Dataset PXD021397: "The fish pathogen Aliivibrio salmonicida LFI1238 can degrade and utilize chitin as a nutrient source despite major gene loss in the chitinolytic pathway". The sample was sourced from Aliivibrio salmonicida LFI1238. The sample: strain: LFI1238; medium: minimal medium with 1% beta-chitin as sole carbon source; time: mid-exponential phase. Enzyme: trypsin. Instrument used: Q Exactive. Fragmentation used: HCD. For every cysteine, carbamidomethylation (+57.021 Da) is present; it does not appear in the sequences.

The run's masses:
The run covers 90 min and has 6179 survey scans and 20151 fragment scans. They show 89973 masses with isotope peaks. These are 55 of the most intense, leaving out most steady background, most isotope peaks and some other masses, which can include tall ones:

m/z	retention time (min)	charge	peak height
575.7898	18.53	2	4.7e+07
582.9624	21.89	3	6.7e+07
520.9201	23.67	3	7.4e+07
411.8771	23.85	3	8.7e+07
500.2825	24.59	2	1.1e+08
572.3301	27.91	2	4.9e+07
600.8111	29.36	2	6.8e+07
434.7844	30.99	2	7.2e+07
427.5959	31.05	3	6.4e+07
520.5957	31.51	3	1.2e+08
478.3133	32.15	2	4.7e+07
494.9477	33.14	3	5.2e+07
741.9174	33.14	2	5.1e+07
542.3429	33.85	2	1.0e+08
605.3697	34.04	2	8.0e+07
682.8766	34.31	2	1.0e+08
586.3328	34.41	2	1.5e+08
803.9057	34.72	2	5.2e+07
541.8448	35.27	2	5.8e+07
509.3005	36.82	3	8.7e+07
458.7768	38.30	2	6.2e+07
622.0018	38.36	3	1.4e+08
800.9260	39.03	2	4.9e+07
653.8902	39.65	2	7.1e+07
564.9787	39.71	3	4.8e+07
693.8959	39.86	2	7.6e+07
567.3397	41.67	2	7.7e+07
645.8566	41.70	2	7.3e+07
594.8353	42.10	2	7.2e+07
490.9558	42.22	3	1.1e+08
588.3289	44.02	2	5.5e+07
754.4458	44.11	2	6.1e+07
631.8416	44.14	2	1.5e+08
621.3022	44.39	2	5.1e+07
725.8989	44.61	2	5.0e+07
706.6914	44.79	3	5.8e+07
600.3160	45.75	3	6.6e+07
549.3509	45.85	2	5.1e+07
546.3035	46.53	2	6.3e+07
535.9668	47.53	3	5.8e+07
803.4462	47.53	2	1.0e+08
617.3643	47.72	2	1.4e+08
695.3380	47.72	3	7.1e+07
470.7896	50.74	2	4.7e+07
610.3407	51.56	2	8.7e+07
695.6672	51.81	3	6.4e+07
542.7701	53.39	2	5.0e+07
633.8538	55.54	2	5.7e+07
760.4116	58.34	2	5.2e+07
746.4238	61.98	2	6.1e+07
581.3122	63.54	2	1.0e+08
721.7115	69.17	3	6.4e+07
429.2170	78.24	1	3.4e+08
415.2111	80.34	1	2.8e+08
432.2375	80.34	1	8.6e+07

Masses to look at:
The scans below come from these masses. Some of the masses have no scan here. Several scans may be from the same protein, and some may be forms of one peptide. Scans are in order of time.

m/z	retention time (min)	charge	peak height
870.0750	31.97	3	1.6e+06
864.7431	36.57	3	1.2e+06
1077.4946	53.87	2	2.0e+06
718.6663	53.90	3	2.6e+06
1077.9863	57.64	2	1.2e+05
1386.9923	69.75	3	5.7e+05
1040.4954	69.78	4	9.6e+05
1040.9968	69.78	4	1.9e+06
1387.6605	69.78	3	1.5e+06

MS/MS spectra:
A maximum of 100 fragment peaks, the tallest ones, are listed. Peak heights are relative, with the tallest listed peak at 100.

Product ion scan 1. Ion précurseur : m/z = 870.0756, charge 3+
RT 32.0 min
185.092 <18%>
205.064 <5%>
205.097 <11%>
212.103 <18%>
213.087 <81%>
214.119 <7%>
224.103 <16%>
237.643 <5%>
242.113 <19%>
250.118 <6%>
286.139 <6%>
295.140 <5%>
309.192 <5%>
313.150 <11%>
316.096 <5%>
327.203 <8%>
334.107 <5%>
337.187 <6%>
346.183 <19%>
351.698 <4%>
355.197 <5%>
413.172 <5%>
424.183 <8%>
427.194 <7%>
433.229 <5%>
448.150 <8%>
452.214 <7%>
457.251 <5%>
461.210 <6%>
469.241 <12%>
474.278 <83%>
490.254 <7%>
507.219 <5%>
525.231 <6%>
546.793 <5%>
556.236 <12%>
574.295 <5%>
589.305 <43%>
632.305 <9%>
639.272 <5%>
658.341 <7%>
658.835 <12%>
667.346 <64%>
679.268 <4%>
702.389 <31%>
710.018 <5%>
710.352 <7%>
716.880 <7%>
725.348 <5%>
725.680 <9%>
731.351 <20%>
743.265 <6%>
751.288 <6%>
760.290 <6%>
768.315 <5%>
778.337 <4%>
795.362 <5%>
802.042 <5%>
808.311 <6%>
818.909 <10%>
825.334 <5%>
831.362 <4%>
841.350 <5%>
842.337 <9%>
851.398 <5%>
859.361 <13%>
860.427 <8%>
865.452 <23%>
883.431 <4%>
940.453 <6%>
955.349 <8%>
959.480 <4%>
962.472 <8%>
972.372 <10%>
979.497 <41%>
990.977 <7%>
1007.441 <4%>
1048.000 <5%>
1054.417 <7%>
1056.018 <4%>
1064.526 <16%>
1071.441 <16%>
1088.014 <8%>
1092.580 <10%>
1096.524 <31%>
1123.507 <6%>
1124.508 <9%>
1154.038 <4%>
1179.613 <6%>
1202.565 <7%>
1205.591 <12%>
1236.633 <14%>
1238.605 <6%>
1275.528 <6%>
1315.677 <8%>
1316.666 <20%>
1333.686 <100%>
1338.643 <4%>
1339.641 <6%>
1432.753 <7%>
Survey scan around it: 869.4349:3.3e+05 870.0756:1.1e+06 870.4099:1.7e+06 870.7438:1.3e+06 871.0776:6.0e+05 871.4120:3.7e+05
Suggested sequence: GFPDPNTNEGM(+15.99)VPGSINYIDGNRK
Posterior probability: 99%
From: TonB-dependent iron-siderophore receptor (VSAL_I0137, B6EP95)
Fragment matches: y4 = 474.278, y4++ = 237.643, y5 = 589.305, y6 = 702.389, y6++ = 351.698, y7 = 865.452, y7++ = 433.229, y8 = 979.497, y8++ = 490.254, y9 = 1092.580, y9++ = 546.793, y10 = 1179.613, y11 = 1236.633, y12 = 1333.686, y12++ = 667.346, y13 = 1432.753, y13++ = 716.880, y15++ = 818.909, y16++ = 883.431, y17++ = 940.453, y18++ = 990.977, y19++ = 1048.000, y20++ = 1096.524, y21++ = 1154.038, y22++ = 1202.565, y22+++ = 802.042, b2 = 205.097, b12 = 1275.528, y4-NH3 = 457.251, y8-NH3 = 962.472, y12-H2O = 1315.677, y12-NH3 = 1316.666, y12-H2O++ = 658.341, y12-NH3++ = 658.835, y20-CH4SO++ = 1064.526, y20-NH3++ = 1088.014, internal-PD-CO = 185.092, internal-GM(+15.99) = 205.064, internal-PN = 212.103, internal-PD = 213.087, internal-PGS-H2O = 224.103, internal-PGS = 242.113, internal-IDG = 286.139, internal-PNT-H2O = 295.140, internal-PNT = 313.150, internal-EGM(+15.99)-H2O = 316.096, internal-EGM(+15.99) = 334.107, internal-PGSI = 355.197, internal-PDPN = 424.183, internal-PNTN = 427.194, internal-NEGM(+15.99) = 448.150, internal-PGSIN = 469.241, internal-PDPNT = 525.231, internal-PNTNE = 556.236, internal-PGSINY = 632.305, internal-PDPNTN = 639.272

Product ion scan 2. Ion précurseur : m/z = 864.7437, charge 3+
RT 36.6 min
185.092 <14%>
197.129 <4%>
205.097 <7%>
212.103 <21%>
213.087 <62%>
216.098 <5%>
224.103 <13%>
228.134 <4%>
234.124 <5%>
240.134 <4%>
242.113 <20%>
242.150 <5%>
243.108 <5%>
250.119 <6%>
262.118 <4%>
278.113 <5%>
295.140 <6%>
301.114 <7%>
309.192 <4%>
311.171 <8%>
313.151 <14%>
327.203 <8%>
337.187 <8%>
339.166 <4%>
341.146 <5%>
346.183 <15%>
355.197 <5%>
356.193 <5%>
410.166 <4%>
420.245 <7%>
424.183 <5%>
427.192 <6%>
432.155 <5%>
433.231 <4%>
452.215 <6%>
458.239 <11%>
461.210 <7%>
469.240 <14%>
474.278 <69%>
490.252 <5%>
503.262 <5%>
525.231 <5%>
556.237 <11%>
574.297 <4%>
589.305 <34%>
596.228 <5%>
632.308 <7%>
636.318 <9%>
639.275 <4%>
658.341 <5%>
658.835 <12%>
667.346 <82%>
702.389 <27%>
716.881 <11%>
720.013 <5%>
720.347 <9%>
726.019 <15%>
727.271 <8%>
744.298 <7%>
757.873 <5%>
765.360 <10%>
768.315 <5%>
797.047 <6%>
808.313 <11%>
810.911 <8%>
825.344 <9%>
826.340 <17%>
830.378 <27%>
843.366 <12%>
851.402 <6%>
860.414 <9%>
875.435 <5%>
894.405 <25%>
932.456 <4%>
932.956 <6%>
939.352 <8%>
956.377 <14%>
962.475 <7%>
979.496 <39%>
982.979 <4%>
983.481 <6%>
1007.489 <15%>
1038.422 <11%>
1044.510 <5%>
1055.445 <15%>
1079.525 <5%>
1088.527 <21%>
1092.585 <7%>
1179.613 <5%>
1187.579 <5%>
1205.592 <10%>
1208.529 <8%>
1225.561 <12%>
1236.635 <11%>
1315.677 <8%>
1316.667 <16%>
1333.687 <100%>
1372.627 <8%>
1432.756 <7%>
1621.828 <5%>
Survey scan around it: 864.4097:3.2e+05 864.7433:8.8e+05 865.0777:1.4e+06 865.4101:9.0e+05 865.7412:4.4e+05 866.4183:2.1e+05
Relative to scan 1, this peptide measures about 16.00 Da lighter. Recurring here: that scan's y8++, y9, y10, y11, y12, y12++, y13 and y13++. Moved by the same mass, divided by the ion's charge: scan 1's y15++ to 810.911, y16++ to 875.435, y17++ to 932.456, y18++ to 982.979, y20++ to 1088.527.
Suggested sequence: GFPDPNTNEGMVPGSINYIDGNRK
Posterior probability: 99%
From: TonB-dependent iron-siderophore receptor (VSAL_I0137, B6EP95)
Fragment matches: y4 = 474.278, y5 = 589.305, y6 = 702.389, y7++ = 433.231, y8 = 979.496, y8++ = 490.252, y9 = 1092.585, y10 = 1179.613, y11 = 1236.635, y12 = 1333.687, y12++ = 667.346, y13 = 1432.756, y13++ = 716.881, y15++ = 810.911, y16++ = 875.435, y17++ = 932.456, y18++ = 982.979, y20++ = 1088.527, b2 = 205.097, b8 = 843.366, y8-NH3 = 962.475, y12-H2O = 1315.677, y12-NH3 = 1316.667, y12-H2O++ = 658.341, y12-NH3++ = 658.835, y20-H2O++ = 1079.525, b8-NH3 = 826.340, internal-PD-CO = 185.092, internal-VP = 197.129, internal-PN = 212.103, internal-PD = 213.087, internal-NT = 216.098, internal-PGS-H2O = 224.103, internal-IN = 228.134, internal-PGS = 242.113, internal-NY-CO = 250.119, internal-NY = 278.113, internal-PNT-H2O = 295.140, internal-NEG = 301.114, internal-PNT = 313.151, internal-PGSI = 355.197, internal-PDPN = 424.183, internal-PNTN = 427.192, internal-NEGM = 432.155, internal-PGSIN = 469.240, internal-PDPNT = 525.231, internal-PNTNE = 556.237, internal-PGSINY = 632.308, internal-PDPNTN = 639.275, y17++ M+1 = 932.956, y18++ M+1 = 983.481

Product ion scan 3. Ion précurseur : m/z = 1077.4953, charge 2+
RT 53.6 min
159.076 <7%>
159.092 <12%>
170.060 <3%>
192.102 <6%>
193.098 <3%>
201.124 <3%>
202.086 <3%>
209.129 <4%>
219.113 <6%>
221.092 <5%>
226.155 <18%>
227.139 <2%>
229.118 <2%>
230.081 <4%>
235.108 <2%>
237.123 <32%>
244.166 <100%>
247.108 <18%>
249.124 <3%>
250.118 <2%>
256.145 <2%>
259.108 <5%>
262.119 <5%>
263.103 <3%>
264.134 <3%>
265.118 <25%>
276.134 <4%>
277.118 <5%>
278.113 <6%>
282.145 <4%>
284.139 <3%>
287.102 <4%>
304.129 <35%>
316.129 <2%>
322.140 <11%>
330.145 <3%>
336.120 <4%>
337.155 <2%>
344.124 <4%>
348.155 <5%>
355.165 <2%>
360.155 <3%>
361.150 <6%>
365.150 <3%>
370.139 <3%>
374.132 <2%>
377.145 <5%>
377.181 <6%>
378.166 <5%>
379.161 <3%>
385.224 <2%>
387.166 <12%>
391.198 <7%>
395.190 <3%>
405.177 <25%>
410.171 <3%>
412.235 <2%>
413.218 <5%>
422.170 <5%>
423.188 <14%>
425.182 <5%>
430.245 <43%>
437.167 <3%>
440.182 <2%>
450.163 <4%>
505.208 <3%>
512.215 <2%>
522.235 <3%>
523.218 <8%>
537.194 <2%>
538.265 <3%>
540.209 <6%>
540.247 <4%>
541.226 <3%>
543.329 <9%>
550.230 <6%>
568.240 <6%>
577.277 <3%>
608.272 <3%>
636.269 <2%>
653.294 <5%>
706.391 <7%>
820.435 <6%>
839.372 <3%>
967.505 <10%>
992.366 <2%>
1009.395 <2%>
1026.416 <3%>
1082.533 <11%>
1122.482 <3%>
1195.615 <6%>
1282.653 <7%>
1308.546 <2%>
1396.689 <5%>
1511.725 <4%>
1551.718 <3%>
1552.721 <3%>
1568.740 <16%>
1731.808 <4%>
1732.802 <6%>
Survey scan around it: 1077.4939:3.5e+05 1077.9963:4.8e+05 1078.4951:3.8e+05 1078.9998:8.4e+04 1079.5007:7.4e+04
Suggested sequence: GTYTYGDNSLDFNYLWPK
Posterior probability: 99%
From: TonB-dependent iron-siderophore receptor (VSAL_I0137, B6EP95)
Fragment matches: y2 = 244.166, y3 = 430.245, y4 = 543.329, y5 = 706.391, y6 = 820.435, y7 = 967.505, y8 = 1082.533, y9 = 1195.615, y10 = 1282.653, y11 = 1396.689, y12 = 1511.725, y13 = 1568.740, y14 = 1731.808, b2 = 159.076, b3 = 322.140, b4 = 423.188, y2-H2O = 226.155, y2-NH3 = 227.139, y3-H2O = 412.235, y3-NH3 = 413.218, y13-NH3 = 1551.718, b3-H2O = 304.129, b4-H2O = 405.177, b5-H2O = 568.240, a4 = 395.190, internal-YG-CO = 193.098, internal-SL = 201.124, internal-YG = 221.092, internal-LD = 229.118, internal-DF-CO = 235.108, internal-TY-CO = 237.123, internal-TY-H2O = 247.108, internal-NY-CO = 250.118, internal-WP-CO = 256.145, internal-FN = 262.119, internal-DF = 263.103, internal-TY = 265.118, internal-NY = 278.113, internal-WP = 284.139, internal-YGD = 336.120, internal-GDNS = 374.132, internal-DFN = 377.145, internal-NYL = 391.198, internal-FNY = 425.182, internal-TYGD = 437.167, internal-YGDN = 450.163, internal-FNYL = 538.265, internal-DFNY = 540.209, internal-NYLW = 577.277, Imm-W = 159.092, y13-NH3 M+1 = 1552.721, y14 M+1 = 1732.802

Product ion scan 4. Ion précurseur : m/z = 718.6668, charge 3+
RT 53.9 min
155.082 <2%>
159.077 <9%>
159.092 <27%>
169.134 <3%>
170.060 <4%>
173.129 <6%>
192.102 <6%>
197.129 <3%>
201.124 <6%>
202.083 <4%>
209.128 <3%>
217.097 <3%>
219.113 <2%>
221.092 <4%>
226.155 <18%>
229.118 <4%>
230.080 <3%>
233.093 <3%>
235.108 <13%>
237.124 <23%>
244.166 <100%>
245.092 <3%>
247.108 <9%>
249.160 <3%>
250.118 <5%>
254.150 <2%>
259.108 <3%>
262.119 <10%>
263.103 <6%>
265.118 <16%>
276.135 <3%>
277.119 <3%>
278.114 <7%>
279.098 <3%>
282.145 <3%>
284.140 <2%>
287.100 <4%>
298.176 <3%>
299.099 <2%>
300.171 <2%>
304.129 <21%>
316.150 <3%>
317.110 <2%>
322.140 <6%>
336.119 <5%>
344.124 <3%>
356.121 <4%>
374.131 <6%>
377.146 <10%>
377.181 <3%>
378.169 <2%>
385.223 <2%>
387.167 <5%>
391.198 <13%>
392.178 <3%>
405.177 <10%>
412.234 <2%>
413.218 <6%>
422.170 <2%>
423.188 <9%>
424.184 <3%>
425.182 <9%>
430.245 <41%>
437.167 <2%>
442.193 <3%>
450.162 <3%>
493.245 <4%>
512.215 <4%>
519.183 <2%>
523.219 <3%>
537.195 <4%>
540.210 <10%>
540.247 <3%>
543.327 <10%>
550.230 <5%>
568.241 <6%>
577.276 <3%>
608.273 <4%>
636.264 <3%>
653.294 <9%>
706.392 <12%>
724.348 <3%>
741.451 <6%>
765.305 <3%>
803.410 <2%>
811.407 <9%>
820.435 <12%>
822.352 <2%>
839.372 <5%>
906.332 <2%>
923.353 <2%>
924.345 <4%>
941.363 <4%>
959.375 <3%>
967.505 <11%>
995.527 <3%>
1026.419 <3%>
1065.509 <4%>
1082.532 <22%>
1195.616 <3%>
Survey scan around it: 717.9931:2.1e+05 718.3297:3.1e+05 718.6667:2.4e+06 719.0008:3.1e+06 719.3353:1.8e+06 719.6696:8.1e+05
Same neutral mass as scan 3, at another charge and at about the same time. The peaks in common include scan 3's y2, y3, y4, y5, y6, y7, y8 and y9.
Suggested sequence: GTYTYGDNSLDFNYLWPK
Posterior probability: 99%
From: TonB-dependent iron-siderophore receptor (VSAL_I0137, B6EP95)
Fragment matches: y2 = 244.166, y3 = 430.245, y4 = 543.327, y5 = 706.392, y6 = 820.435, y7 = 967.505, y8 = 1082.532, y9 = 1195.616, b2 = 159.077, b3 = 322.140, b4 = 423.188, b9 = 959.375, y2-H2O = 226.155, y3-H2O = 412.234, y3-NH3 = 413.218, y6-NH3 = 803.410, y8-NH3 = 1065.509, b3-H2O = 304.129, b4-H2O = 405.177, b5-H2O = 568.241, b9-H2O = 941.363, internal-SL-CO = 173.129, internal-SL = 201.124, internal-NS = 202.083, internal-YG = 221.092, internal-LD = 229.118, internal-DF-CO = 235.108, internal-TY-CO = 237.124, internal-TY-H2O = 247.108, internal-NY-CO = 250.118, internal-FN = 262.119, internal-DF = 263.103, internal-TY = 265.118, internal-NY = 278.114, internal-WP = 284.140, internal-GDN = 287.100, internal-DNS-H2O = 299.099, internal-LW = 300.171, internal-SLD = 316.150, internal-DNS = 317.110, internal-YGD = 336.119, internal-GDNS = 374.131, internal-DFN = 377.146, internal-NYL = 391.198, internal-FNY = 425.182, internal-TYGD = 437.167, internal-YGDN = 450.162, internal-DFNY = 540.210, internal-NYLW = 577.276, Imm-W = 159.092

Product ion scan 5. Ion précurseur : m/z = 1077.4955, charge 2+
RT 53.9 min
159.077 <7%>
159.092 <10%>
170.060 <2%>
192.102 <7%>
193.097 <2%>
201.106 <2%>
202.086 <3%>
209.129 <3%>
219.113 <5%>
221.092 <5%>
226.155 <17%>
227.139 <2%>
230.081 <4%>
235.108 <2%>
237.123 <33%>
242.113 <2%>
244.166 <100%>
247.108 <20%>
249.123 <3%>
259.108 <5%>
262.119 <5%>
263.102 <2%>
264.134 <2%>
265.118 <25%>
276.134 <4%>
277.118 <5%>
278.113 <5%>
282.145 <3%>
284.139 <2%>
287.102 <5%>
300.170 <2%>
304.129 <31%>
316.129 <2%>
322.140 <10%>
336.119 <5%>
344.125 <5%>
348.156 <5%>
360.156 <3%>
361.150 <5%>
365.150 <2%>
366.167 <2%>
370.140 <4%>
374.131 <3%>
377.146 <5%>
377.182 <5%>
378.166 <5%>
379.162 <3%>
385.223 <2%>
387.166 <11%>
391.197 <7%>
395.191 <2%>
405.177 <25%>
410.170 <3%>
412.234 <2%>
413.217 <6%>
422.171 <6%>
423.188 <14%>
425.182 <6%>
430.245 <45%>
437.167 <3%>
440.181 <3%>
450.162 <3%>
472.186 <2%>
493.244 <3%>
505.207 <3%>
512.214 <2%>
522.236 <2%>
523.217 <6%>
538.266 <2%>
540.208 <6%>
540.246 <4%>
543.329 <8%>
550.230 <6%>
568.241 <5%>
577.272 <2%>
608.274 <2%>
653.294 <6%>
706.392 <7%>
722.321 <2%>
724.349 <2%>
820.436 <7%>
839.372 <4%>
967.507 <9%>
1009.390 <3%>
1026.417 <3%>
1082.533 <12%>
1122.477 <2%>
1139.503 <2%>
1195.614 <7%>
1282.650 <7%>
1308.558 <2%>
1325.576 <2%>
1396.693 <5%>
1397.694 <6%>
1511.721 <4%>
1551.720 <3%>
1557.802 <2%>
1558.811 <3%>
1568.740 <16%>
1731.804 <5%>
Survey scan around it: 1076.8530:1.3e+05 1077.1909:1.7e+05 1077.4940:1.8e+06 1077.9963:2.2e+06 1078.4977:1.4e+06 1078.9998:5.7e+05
Same precursor as scan 3 and at about the same time. The peaks in common include scan 3's y7, y8, y9, y10, y11, y12, y13 and y14.
Suggested sequence: GTYTYGDNSLDFNYLWPK
Posterior probability: 99%
From: TonB-dependent iron-siderophore receptor (VSAL_I0137, B6EP95)
Fragment matches: y2 = 244.166, y3 = 430.245, y4 = 543.329, y5 = 706.392, y6 = 820.436, y7 = 967.507, y8 = 1082.533, y9 = 1195.614, y10 = 1282.650, y11 = 1396.693, y12 = 1511.721, y13 = 1568.740, y14 = 1731.804, b2 = 159.077, b3 = 322.140, b4 = 423.188, y2-H2O = 226.155, y2-NH3 = 227.139, y3-H2O = 412.234, y3-NH3 = 413.217, y13-NH3 = 1551.720, b3-H2O = 304.129, b4-H2O = 405.177, b5-H2O = 568.241, a4 = 395.191, internal-YG-CO = 193.097, internal-YG = 221.092, internal-DF-CO = 235.108, internal-TY-CO = 237.123, internal-TY-H2O = 247.108, internal-FN = 262.119, internal-DF = 263.102, internal-TY = 265.118, internal-NY = 278.113, internal-WP = 284.139, internal-LW = 300.170, internal-YGD = 336.119, internal-TYT-H2O = 348.156, internal-TYT = 366.167, internal-GDNS = 374.131, internal-DFN = 377.146, internal-NYL = 391.197, internal-FNY = 425.182, internal-TYGD = 437.167, internal-YGDN = 450.162, internal-FNYL = 538.266, internal-DFNY = 540.208, Imm-W = 159.092, y11 M+1 = 1397.694

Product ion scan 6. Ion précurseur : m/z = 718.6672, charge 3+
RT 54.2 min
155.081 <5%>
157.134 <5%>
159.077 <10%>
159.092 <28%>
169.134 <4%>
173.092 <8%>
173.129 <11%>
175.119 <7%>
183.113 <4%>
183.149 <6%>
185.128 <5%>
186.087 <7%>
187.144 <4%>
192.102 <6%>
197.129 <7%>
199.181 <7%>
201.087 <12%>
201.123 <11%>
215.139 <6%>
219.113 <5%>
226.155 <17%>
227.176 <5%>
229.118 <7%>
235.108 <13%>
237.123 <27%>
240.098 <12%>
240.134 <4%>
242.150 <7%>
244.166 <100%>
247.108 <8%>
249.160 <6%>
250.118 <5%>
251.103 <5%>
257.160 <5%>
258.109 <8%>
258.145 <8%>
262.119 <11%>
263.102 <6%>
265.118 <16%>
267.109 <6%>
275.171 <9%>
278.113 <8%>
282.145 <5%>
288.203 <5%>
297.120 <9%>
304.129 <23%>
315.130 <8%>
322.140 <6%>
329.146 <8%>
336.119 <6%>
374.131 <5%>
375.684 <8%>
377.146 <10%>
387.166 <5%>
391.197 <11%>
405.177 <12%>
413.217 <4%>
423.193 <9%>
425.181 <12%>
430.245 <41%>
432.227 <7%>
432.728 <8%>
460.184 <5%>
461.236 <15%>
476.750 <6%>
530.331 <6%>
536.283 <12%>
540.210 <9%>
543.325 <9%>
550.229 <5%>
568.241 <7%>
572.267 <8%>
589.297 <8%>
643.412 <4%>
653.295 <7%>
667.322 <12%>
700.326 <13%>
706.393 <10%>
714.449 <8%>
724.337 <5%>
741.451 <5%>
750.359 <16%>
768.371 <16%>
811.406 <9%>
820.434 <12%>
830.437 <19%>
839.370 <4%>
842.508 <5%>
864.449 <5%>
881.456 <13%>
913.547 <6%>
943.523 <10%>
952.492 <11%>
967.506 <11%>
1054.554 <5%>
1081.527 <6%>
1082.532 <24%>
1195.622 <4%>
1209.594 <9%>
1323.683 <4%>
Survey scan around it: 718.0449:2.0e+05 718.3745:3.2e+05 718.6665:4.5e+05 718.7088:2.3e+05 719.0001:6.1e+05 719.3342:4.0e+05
The same precursor as scan 4 and at about the same time. Recurring here: scan 4's y2, y3, y4, y5, y6, y7, y8 and y9.
Suggested sequence: GTYTYGDNSLDFNYLWPK
Posterior probability: 99%
From: TonB-dependent iron-siderophore receptor (VSAL_I0137, B6EP95)
Fragment matches: y2 = 244.166, y3 = 430.245, y4 = 543.325, y5 = 706.393, y6 = 820.434, y7 = 967.506, y8 = 1082.532, y9 = 1195.622, b2 = 159.077, b3 = 322.140, y2-H2O = 226.155, y3-NH3 = 413.217, b3-H2O = 304.129, b4-H2O = 405.177, b5-H2O = 568.241, internal-YGD = 336.119, internal-GDNS = 374.131, internal-DFN = 377.146, internal-NYL = 391.197, internal-FNY = 425.181, internal-DFNY = 540.210, Imm-W = 159.092

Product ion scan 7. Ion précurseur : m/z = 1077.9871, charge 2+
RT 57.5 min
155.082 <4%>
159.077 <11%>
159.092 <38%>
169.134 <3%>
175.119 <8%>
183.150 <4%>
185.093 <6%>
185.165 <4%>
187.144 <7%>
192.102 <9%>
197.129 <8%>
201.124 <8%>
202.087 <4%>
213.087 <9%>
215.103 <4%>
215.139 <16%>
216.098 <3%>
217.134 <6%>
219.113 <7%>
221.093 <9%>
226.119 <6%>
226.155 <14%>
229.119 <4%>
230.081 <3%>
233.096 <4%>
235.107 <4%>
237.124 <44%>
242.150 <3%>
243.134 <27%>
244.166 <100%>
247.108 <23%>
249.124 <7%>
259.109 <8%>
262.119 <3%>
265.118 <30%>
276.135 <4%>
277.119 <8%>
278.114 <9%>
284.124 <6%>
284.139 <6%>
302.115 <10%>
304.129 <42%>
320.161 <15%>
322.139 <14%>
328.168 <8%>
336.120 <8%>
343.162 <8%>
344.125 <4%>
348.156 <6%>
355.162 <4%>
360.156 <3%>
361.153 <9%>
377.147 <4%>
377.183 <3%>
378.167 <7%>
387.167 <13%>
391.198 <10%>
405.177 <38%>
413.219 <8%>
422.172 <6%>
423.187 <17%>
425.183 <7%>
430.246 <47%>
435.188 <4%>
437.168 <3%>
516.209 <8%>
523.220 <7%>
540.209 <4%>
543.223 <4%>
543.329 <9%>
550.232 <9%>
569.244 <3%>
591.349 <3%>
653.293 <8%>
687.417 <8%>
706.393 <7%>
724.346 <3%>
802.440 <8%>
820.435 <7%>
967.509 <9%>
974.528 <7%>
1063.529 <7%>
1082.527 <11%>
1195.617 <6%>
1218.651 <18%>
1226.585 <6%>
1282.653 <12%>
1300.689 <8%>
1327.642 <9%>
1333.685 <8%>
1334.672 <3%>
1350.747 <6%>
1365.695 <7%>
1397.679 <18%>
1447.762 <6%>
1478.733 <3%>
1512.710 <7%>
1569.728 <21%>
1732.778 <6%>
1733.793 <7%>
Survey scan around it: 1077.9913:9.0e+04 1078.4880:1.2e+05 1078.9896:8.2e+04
Relative to scan 6, this peptide measures about 0.98 Da heavier. Recurring here: scan 6's y2, y3, y4, y5, y6, y7, y8 and y9.
Suggested sequence: GTYTYGDN(+0.98)SLDFNYLWPK
Posterior probability: 99%
From: TonB-dependent iron-siderophore receptor (VSAL_I0137, B6EP95)
Fragment matches: y2 = 244.166, y3 = 430.246, y4 = 543.329, y5 = 706.393, y6 = 820.435, y7 = 967.509, y8 = 1082.527, y9 = 1195.617, y10 = 1282.653, y11 = 1397.679, y12 = 1512.710, y13 = 1569.728, y14 = 1732.778, b2 = 159.077, b3 = 322.139, b4 = 423.187, y2-H2O = 226.155, y3-NH3 = 413.219, b3-H2O = 304.129, b4-H2O = 405.177, internal-SL = 201.124, internal-YG = 221.093, internal-LD = 229.119, internal-TY-CO = 237.124, internal-TY-H2O = 247.108, internal-FN = 262.119, internal-TY = 265.118, internal-NY = 278.114, internal-WP = 284.139, internal-YGD = 336.120, internal-DFN = 377.147, internal-NYL = 391.198, internal-FNY = 425.183, internal-TYGD = 437.168, internal-DFNY = 540.209, Imm-W = 159.092, y14 M+1 = 1733.793

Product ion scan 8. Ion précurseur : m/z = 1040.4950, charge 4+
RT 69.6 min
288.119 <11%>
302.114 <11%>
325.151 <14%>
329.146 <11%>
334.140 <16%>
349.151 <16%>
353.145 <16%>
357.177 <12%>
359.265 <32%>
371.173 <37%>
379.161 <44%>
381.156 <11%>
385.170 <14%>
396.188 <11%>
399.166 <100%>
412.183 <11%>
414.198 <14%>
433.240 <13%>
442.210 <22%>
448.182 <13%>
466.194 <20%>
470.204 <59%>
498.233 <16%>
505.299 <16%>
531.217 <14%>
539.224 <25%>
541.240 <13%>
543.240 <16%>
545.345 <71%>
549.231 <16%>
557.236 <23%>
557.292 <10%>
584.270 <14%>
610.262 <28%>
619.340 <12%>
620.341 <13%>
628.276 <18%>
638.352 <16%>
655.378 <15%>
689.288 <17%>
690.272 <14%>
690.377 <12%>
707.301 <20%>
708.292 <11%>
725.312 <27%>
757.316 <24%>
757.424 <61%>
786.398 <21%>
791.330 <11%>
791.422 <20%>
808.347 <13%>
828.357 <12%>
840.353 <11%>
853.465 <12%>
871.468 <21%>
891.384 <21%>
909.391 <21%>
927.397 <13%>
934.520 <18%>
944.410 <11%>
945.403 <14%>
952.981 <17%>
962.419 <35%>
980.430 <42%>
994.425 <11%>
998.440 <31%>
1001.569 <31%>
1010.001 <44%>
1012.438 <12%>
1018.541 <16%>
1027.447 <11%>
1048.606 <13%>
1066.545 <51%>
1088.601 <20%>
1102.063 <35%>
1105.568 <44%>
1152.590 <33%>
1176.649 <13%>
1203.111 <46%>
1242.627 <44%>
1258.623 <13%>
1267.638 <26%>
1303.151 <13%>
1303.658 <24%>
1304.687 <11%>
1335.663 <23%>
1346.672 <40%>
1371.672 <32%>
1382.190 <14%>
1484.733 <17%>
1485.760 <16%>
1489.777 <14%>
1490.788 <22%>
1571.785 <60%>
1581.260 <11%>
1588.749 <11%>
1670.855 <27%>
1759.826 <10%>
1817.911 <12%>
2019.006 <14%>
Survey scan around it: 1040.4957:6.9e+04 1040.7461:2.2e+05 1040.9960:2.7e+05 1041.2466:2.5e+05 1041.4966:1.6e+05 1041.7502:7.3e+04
Suggested sequence: TNYSTSATTAPDWASAETTALNSFVSLEHSFNPDWVIK
Posterior probability: 99%
From: TonB-dependent iron-siderophore receptor (VSAL_I0137, B6EP95)
Fragment matches: y3 = 359.265, y4 = 545.345, y6 = 757.424, y7 = 871.468, y8 = 1018.541, y9 = 1105.568, y10 = 1242.627, y11 = 1371.672, y13 = 1571.785, y13++ = 786.398, y14 = 1670.855, y15 = 1817.911, y16++ = 952.981, y17 = 2019.006, y17++ = 1010.001, y18++ = 1066.545, y19++ = 1102.063, y20++ = 1152.590, y21++ = 1203.111, y22++ = 1267.638, y23++ = 1303.151, y24++ = 1346.672, y25++ = 1382.190, y28++ = 1581.260, b3 = 379.161, b4 = 466.194, b7 = 725.312, b9 = 927.397, b10 = 998.440, y7-H2O = 853.465, y22-H2O++ = 1258.623, b4-H2O = 448.182, b5-H2O = 549.231, b7-H2O = 707.301, b8-H2O = 808.347, b9-H2O = 909.391, b10-H2O = 980.430, internal-SAE = 288.119, internal-DW = 302.114, internal-NSF = 349.151, internal-TAPD = 385.170, internal-PDW = 399.166, internal-APDW = 470.204, internal-PDWV = 498.233, internal-PDWAS = 557.236, internal-PDWASA = 628.276, y23++ M+1 = 1303.658

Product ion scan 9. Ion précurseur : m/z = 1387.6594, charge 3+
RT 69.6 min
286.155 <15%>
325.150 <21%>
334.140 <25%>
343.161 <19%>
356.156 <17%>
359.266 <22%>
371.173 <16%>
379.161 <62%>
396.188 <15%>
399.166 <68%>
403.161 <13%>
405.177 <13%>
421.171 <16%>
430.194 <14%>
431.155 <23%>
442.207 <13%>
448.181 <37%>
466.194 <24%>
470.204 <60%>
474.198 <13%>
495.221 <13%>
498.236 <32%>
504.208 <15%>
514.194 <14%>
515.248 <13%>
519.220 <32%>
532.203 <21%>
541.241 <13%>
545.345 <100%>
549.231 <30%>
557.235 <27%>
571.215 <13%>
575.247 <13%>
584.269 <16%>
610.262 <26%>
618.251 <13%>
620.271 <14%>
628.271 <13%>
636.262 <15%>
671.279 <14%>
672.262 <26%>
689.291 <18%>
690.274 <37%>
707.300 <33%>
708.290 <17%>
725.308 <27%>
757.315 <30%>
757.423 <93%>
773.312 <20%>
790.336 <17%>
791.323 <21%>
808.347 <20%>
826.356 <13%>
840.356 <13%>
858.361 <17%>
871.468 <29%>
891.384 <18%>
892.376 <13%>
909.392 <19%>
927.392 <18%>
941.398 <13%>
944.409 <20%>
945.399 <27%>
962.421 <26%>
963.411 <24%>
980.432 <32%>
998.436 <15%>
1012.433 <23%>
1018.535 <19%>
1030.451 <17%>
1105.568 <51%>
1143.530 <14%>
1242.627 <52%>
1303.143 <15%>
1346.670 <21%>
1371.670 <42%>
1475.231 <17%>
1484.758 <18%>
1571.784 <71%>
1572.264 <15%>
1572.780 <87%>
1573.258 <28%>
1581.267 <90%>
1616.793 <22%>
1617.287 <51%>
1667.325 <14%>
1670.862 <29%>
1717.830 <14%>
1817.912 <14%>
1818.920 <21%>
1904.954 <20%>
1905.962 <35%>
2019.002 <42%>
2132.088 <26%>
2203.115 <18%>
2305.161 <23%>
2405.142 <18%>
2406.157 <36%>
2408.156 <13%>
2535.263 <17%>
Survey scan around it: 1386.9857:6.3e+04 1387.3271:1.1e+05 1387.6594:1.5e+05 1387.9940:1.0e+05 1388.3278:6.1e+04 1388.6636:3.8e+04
Suggested sequence: TNYSTSATTAPDWASAETTALNSFVSLEHSFNPDWVIK at M+2
Posterior probability: 99%
From: TonB-dependent iron-siderophore receptor (VSAL_I0137, B6EP95)
Fragment matches: y3 = 359.266, y4 = 545.345, y6 = 757.423, y7 = 871.468, y8 = 1018.535, y9 = 1105.568, y10 = 1242.627, y11 = 1371.670, y12 = 1484.758, y13 = 1571.784, y14 = 1670.862, y15 = 1817.912, y16 = 1904.954, y17 = 2019.002, y18 = 2132.088, y19 = 2203.115, y23++ = 1303.143, y24++ = 1346.670, y26++ = 1475.231, y28++ = 1581.267, y29++ = 1616.793, y30++ = 1667.325, y31++ = 1717.830, b3 = 379.161, b4 = 466.194, b7 = 725.308, b8 = 826.356, b10 = 998.436, y28-H2O++ = 1572.264, b4-H2O = 448.181, b5-H2O = 549.231, b6-H2O = 636.262, b7-H2O = 707.300, b7-NH3 = 708.290, b8-H2O = 808.347, b9-H2O = 909.392, b10-H2O = 980.432, internal-WV = 286.155, internal-PDW = 399.166, internal-APDW = 470.204, internal-FNPD = 474.198, internal-PDWV = 498.236, internal-PDWAS = 557.235, internal-PDWASA = 628.271, y13 M+1 = 1572.780, y29++ M+1 = 1617.287, y15 M+1 = 1818.920, y16 M+1 = 1905.962

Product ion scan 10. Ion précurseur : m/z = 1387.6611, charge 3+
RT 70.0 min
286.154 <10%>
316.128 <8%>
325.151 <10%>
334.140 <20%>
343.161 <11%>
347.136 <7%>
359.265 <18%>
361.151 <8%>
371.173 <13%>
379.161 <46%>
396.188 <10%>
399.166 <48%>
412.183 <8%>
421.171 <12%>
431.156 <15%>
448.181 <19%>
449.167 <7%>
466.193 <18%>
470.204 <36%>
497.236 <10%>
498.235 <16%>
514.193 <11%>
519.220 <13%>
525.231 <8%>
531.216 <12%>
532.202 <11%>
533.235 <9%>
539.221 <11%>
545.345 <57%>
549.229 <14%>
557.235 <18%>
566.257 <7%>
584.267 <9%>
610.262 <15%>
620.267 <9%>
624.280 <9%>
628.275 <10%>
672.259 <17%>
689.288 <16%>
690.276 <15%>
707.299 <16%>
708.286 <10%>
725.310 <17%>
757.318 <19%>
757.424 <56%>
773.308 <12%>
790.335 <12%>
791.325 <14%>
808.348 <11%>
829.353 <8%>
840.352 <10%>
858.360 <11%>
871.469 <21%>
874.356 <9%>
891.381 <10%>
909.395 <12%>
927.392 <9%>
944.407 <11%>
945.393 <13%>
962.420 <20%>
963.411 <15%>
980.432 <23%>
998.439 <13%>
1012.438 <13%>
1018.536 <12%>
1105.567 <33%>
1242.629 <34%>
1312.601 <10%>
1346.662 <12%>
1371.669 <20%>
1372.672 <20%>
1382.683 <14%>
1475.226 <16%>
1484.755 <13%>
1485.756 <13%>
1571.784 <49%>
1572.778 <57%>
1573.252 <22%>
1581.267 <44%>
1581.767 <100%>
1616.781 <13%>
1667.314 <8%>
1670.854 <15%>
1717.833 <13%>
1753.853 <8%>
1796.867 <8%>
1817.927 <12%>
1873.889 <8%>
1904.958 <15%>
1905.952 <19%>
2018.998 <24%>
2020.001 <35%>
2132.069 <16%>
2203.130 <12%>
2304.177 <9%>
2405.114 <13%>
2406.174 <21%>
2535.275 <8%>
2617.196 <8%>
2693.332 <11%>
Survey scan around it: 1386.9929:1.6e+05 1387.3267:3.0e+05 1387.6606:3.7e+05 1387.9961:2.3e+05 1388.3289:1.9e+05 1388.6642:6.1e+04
Suggested sequence: TNYSTSATTAPDWASAETTALNSFVSLEHSFNPDWVIK at M+2
Posterior probability: 99%
From: TonB-dependent iron-siderophore receptor (VSAL_I0137, B6EP95)
Fragment matches: y3 = 359.265, y4 = 545.345, y6 = 757.424, y7 = 871.469, y8 = 1018.536, y9 = 1105.567, y10 = 1242.629, y11 = 1371.669, y12 = 1484.755, y13 = 1571.784, y14 = 1670.854, y15 = 1817.927, y16 = 1904.958, y17 = 2018.998, y18 = 2132.069, y19 = 2203.130, y20 = 2304.177, y24++ = 1346.662, y26++ = 1475.226, y28++ = 1581.267, y29++ = 1616.781, y30++ = 1667.314, y31++ = 1717.833, y33++ = 1796.867, b3 = 379.161, b4 = 466.193, b7 = 725.310, b10 = 998.439, b3-H2O = 361.151, b4-H2O = 448.181, b4-NH3 = 449.167, b5-H2O = 549.229, b7-H2O = 707.299, b7-NH3 = 708.286, b8-H2O = 808.348, b9-H2O = 909.395, b10-H2O = 980.432, internal-WV = 286.154, internal-PDW = 399.166, internal-APDW = 470.204, internal-PDWV = 498.235, internal-PDWAS = 557.235, internal-PDWASA = 628.275, y11 M+1 = 1372.672, y12 M+1 = 1485.756, y13 M+1 = 1572.778, y28++ M+1 = 1581.767, y16 M+1 = 1905.952, y17 M+1 = 2020.001

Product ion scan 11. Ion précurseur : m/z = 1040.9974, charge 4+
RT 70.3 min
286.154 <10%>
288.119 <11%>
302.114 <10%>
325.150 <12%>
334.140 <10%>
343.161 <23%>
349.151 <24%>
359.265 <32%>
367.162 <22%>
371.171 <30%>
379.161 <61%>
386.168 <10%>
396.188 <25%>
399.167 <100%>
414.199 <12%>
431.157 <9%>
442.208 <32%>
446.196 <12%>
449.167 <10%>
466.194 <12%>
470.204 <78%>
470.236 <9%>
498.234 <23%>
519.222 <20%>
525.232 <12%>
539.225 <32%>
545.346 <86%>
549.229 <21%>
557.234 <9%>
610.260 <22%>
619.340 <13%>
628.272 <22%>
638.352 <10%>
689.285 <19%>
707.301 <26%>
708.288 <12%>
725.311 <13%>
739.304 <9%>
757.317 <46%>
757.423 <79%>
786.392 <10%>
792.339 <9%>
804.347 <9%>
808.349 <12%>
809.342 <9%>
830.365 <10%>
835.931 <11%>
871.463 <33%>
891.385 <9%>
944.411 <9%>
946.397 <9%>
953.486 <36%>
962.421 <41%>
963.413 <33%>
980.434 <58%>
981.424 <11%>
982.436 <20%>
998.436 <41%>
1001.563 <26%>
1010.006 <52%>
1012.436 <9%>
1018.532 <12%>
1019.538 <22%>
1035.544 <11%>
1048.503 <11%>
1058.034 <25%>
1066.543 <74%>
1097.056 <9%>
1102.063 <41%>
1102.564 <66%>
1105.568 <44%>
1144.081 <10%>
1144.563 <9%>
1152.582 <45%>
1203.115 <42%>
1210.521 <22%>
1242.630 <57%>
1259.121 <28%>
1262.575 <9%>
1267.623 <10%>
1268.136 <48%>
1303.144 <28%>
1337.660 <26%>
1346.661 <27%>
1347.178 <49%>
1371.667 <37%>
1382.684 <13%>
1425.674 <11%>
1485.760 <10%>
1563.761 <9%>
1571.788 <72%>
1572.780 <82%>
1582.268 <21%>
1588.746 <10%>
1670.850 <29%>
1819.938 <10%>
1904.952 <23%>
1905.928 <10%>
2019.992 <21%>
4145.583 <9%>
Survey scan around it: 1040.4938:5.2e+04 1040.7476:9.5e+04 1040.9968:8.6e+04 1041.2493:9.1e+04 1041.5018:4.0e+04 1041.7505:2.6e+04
Suggested sequence: TNYSTSATTAPDWASAETTALNSFVSLEHSFNPDWVIK at M+2
Posterior probability: 99%
From: TonB-dependent iron-siderophore receptor (VSAL_I0137, B6EP95)
Fragment matches: y3 = 359.265, y4 = 545.346, y6 = 757.423, y7 = 871.463, y8 = 1018.532, y9 = 1105.568, y10 = 1242.630, y11 = 1371.667, y13 = 1571.788, y13++ = 786.392, y14 = 1670.850, y14++ = 835.931, y16 = 1904.952, y17++ = 1010.006, y18++ = 1066.543, y19++ = 1102.063, y20++ = 1152.582, y21++ = 1203.115, y22++ = 1267.623, y23++ = 1303.144, y24++ = 1346.661, b3 = 379.161, b4 = 466.194, b7 = 725.311, b10 = 998.436, b12 = 1210.521, y18-NH3++ = 1058.034, y20-NH3++ = 1144.081, y22-NH3++ = 1259.121, y24-H2O++ = 1337.660, b4-NH3 = 449.167, b5-H2O = 549.229, b7-H2O = 707.301, b7-NH3 = 708.288, b8-H2O = 808.349, b8-NH3 = 809.342, b10-H2O = 980.434, b10-NH3 = 981.424, internal-WV = 286.154, internal-SAE = 288.119, internal-DW = 302.114, internal-NSF = 349.151, internal-PDW = 399.167, internal-APDW = 470.204, internal-PDWV = 498.234, internal-PDWAS = 557.234, internal-PDWASA = 628.272, b10-NH3 M+1 = 982.436, y8 M+1 = 1019.538, y19++ M+1 = 1102.564, y13 M+1 = 1572.780

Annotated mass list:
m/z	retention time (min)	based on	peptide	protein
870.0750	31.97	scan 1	GFPDPNTNEGM(+15.99)VPGSINYIDGNRK	TonB-dependent iron-siderophore receptor (B6EP95)
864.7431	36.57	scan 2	GFPDPNTNEGMVPGSINYIDGNRK	TonB-dependent iron-siderophore receptor (B6EP95)
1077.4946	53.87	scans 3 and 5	GTYTYGDNSLDFNYLWPK	TonB-dependent iron-siderophore receptor (B6EP95)
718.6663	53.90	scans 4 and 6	GTYTYGDNSLDFNYLWPK	TonB-dependent iron-siderophore receptor (B6EP95)
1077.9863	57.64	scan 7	GTYTYGDN(+0.98)SLDFNYLWPK	TonB-dependent iron-siderophore receptor (B6EP95)
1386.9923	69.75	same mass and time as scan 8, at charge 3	TNYSTSATTAPDWASAETTALNSFVSLEHSFNPDWVIK	TonB-dependent iron-siderophore receptor (B6EP95)
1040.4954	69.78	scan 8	TNYSTSATTAPDWASAETTALNSFVSLEHSFNPDWVIK	TonB-dependent iron-siderophore receptor (B6EP95)
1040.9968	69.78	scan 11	TNYSTSATTAPDWASAETTALNSFVSLEHSFNPDWVIK at M+2	TonB-dependent iron-siderophore receptor (B6EP95)
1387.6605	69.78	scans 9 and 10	TNYSTSATTAPDWASAETTALNSFVSLEHSFNPDWVIK at M+2	TonB-dependent iron-siderophore receptor (B6EP95)

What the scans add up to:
- Scans 1, 2, 3, 4, 5, 6, 7, 8, 9, 10 and 11: 3 peptides of TonB-dependent iron-siderophore receptor (VSAL_I0137, B6EP95). These scans cover residues 281-360 of its 721 residues.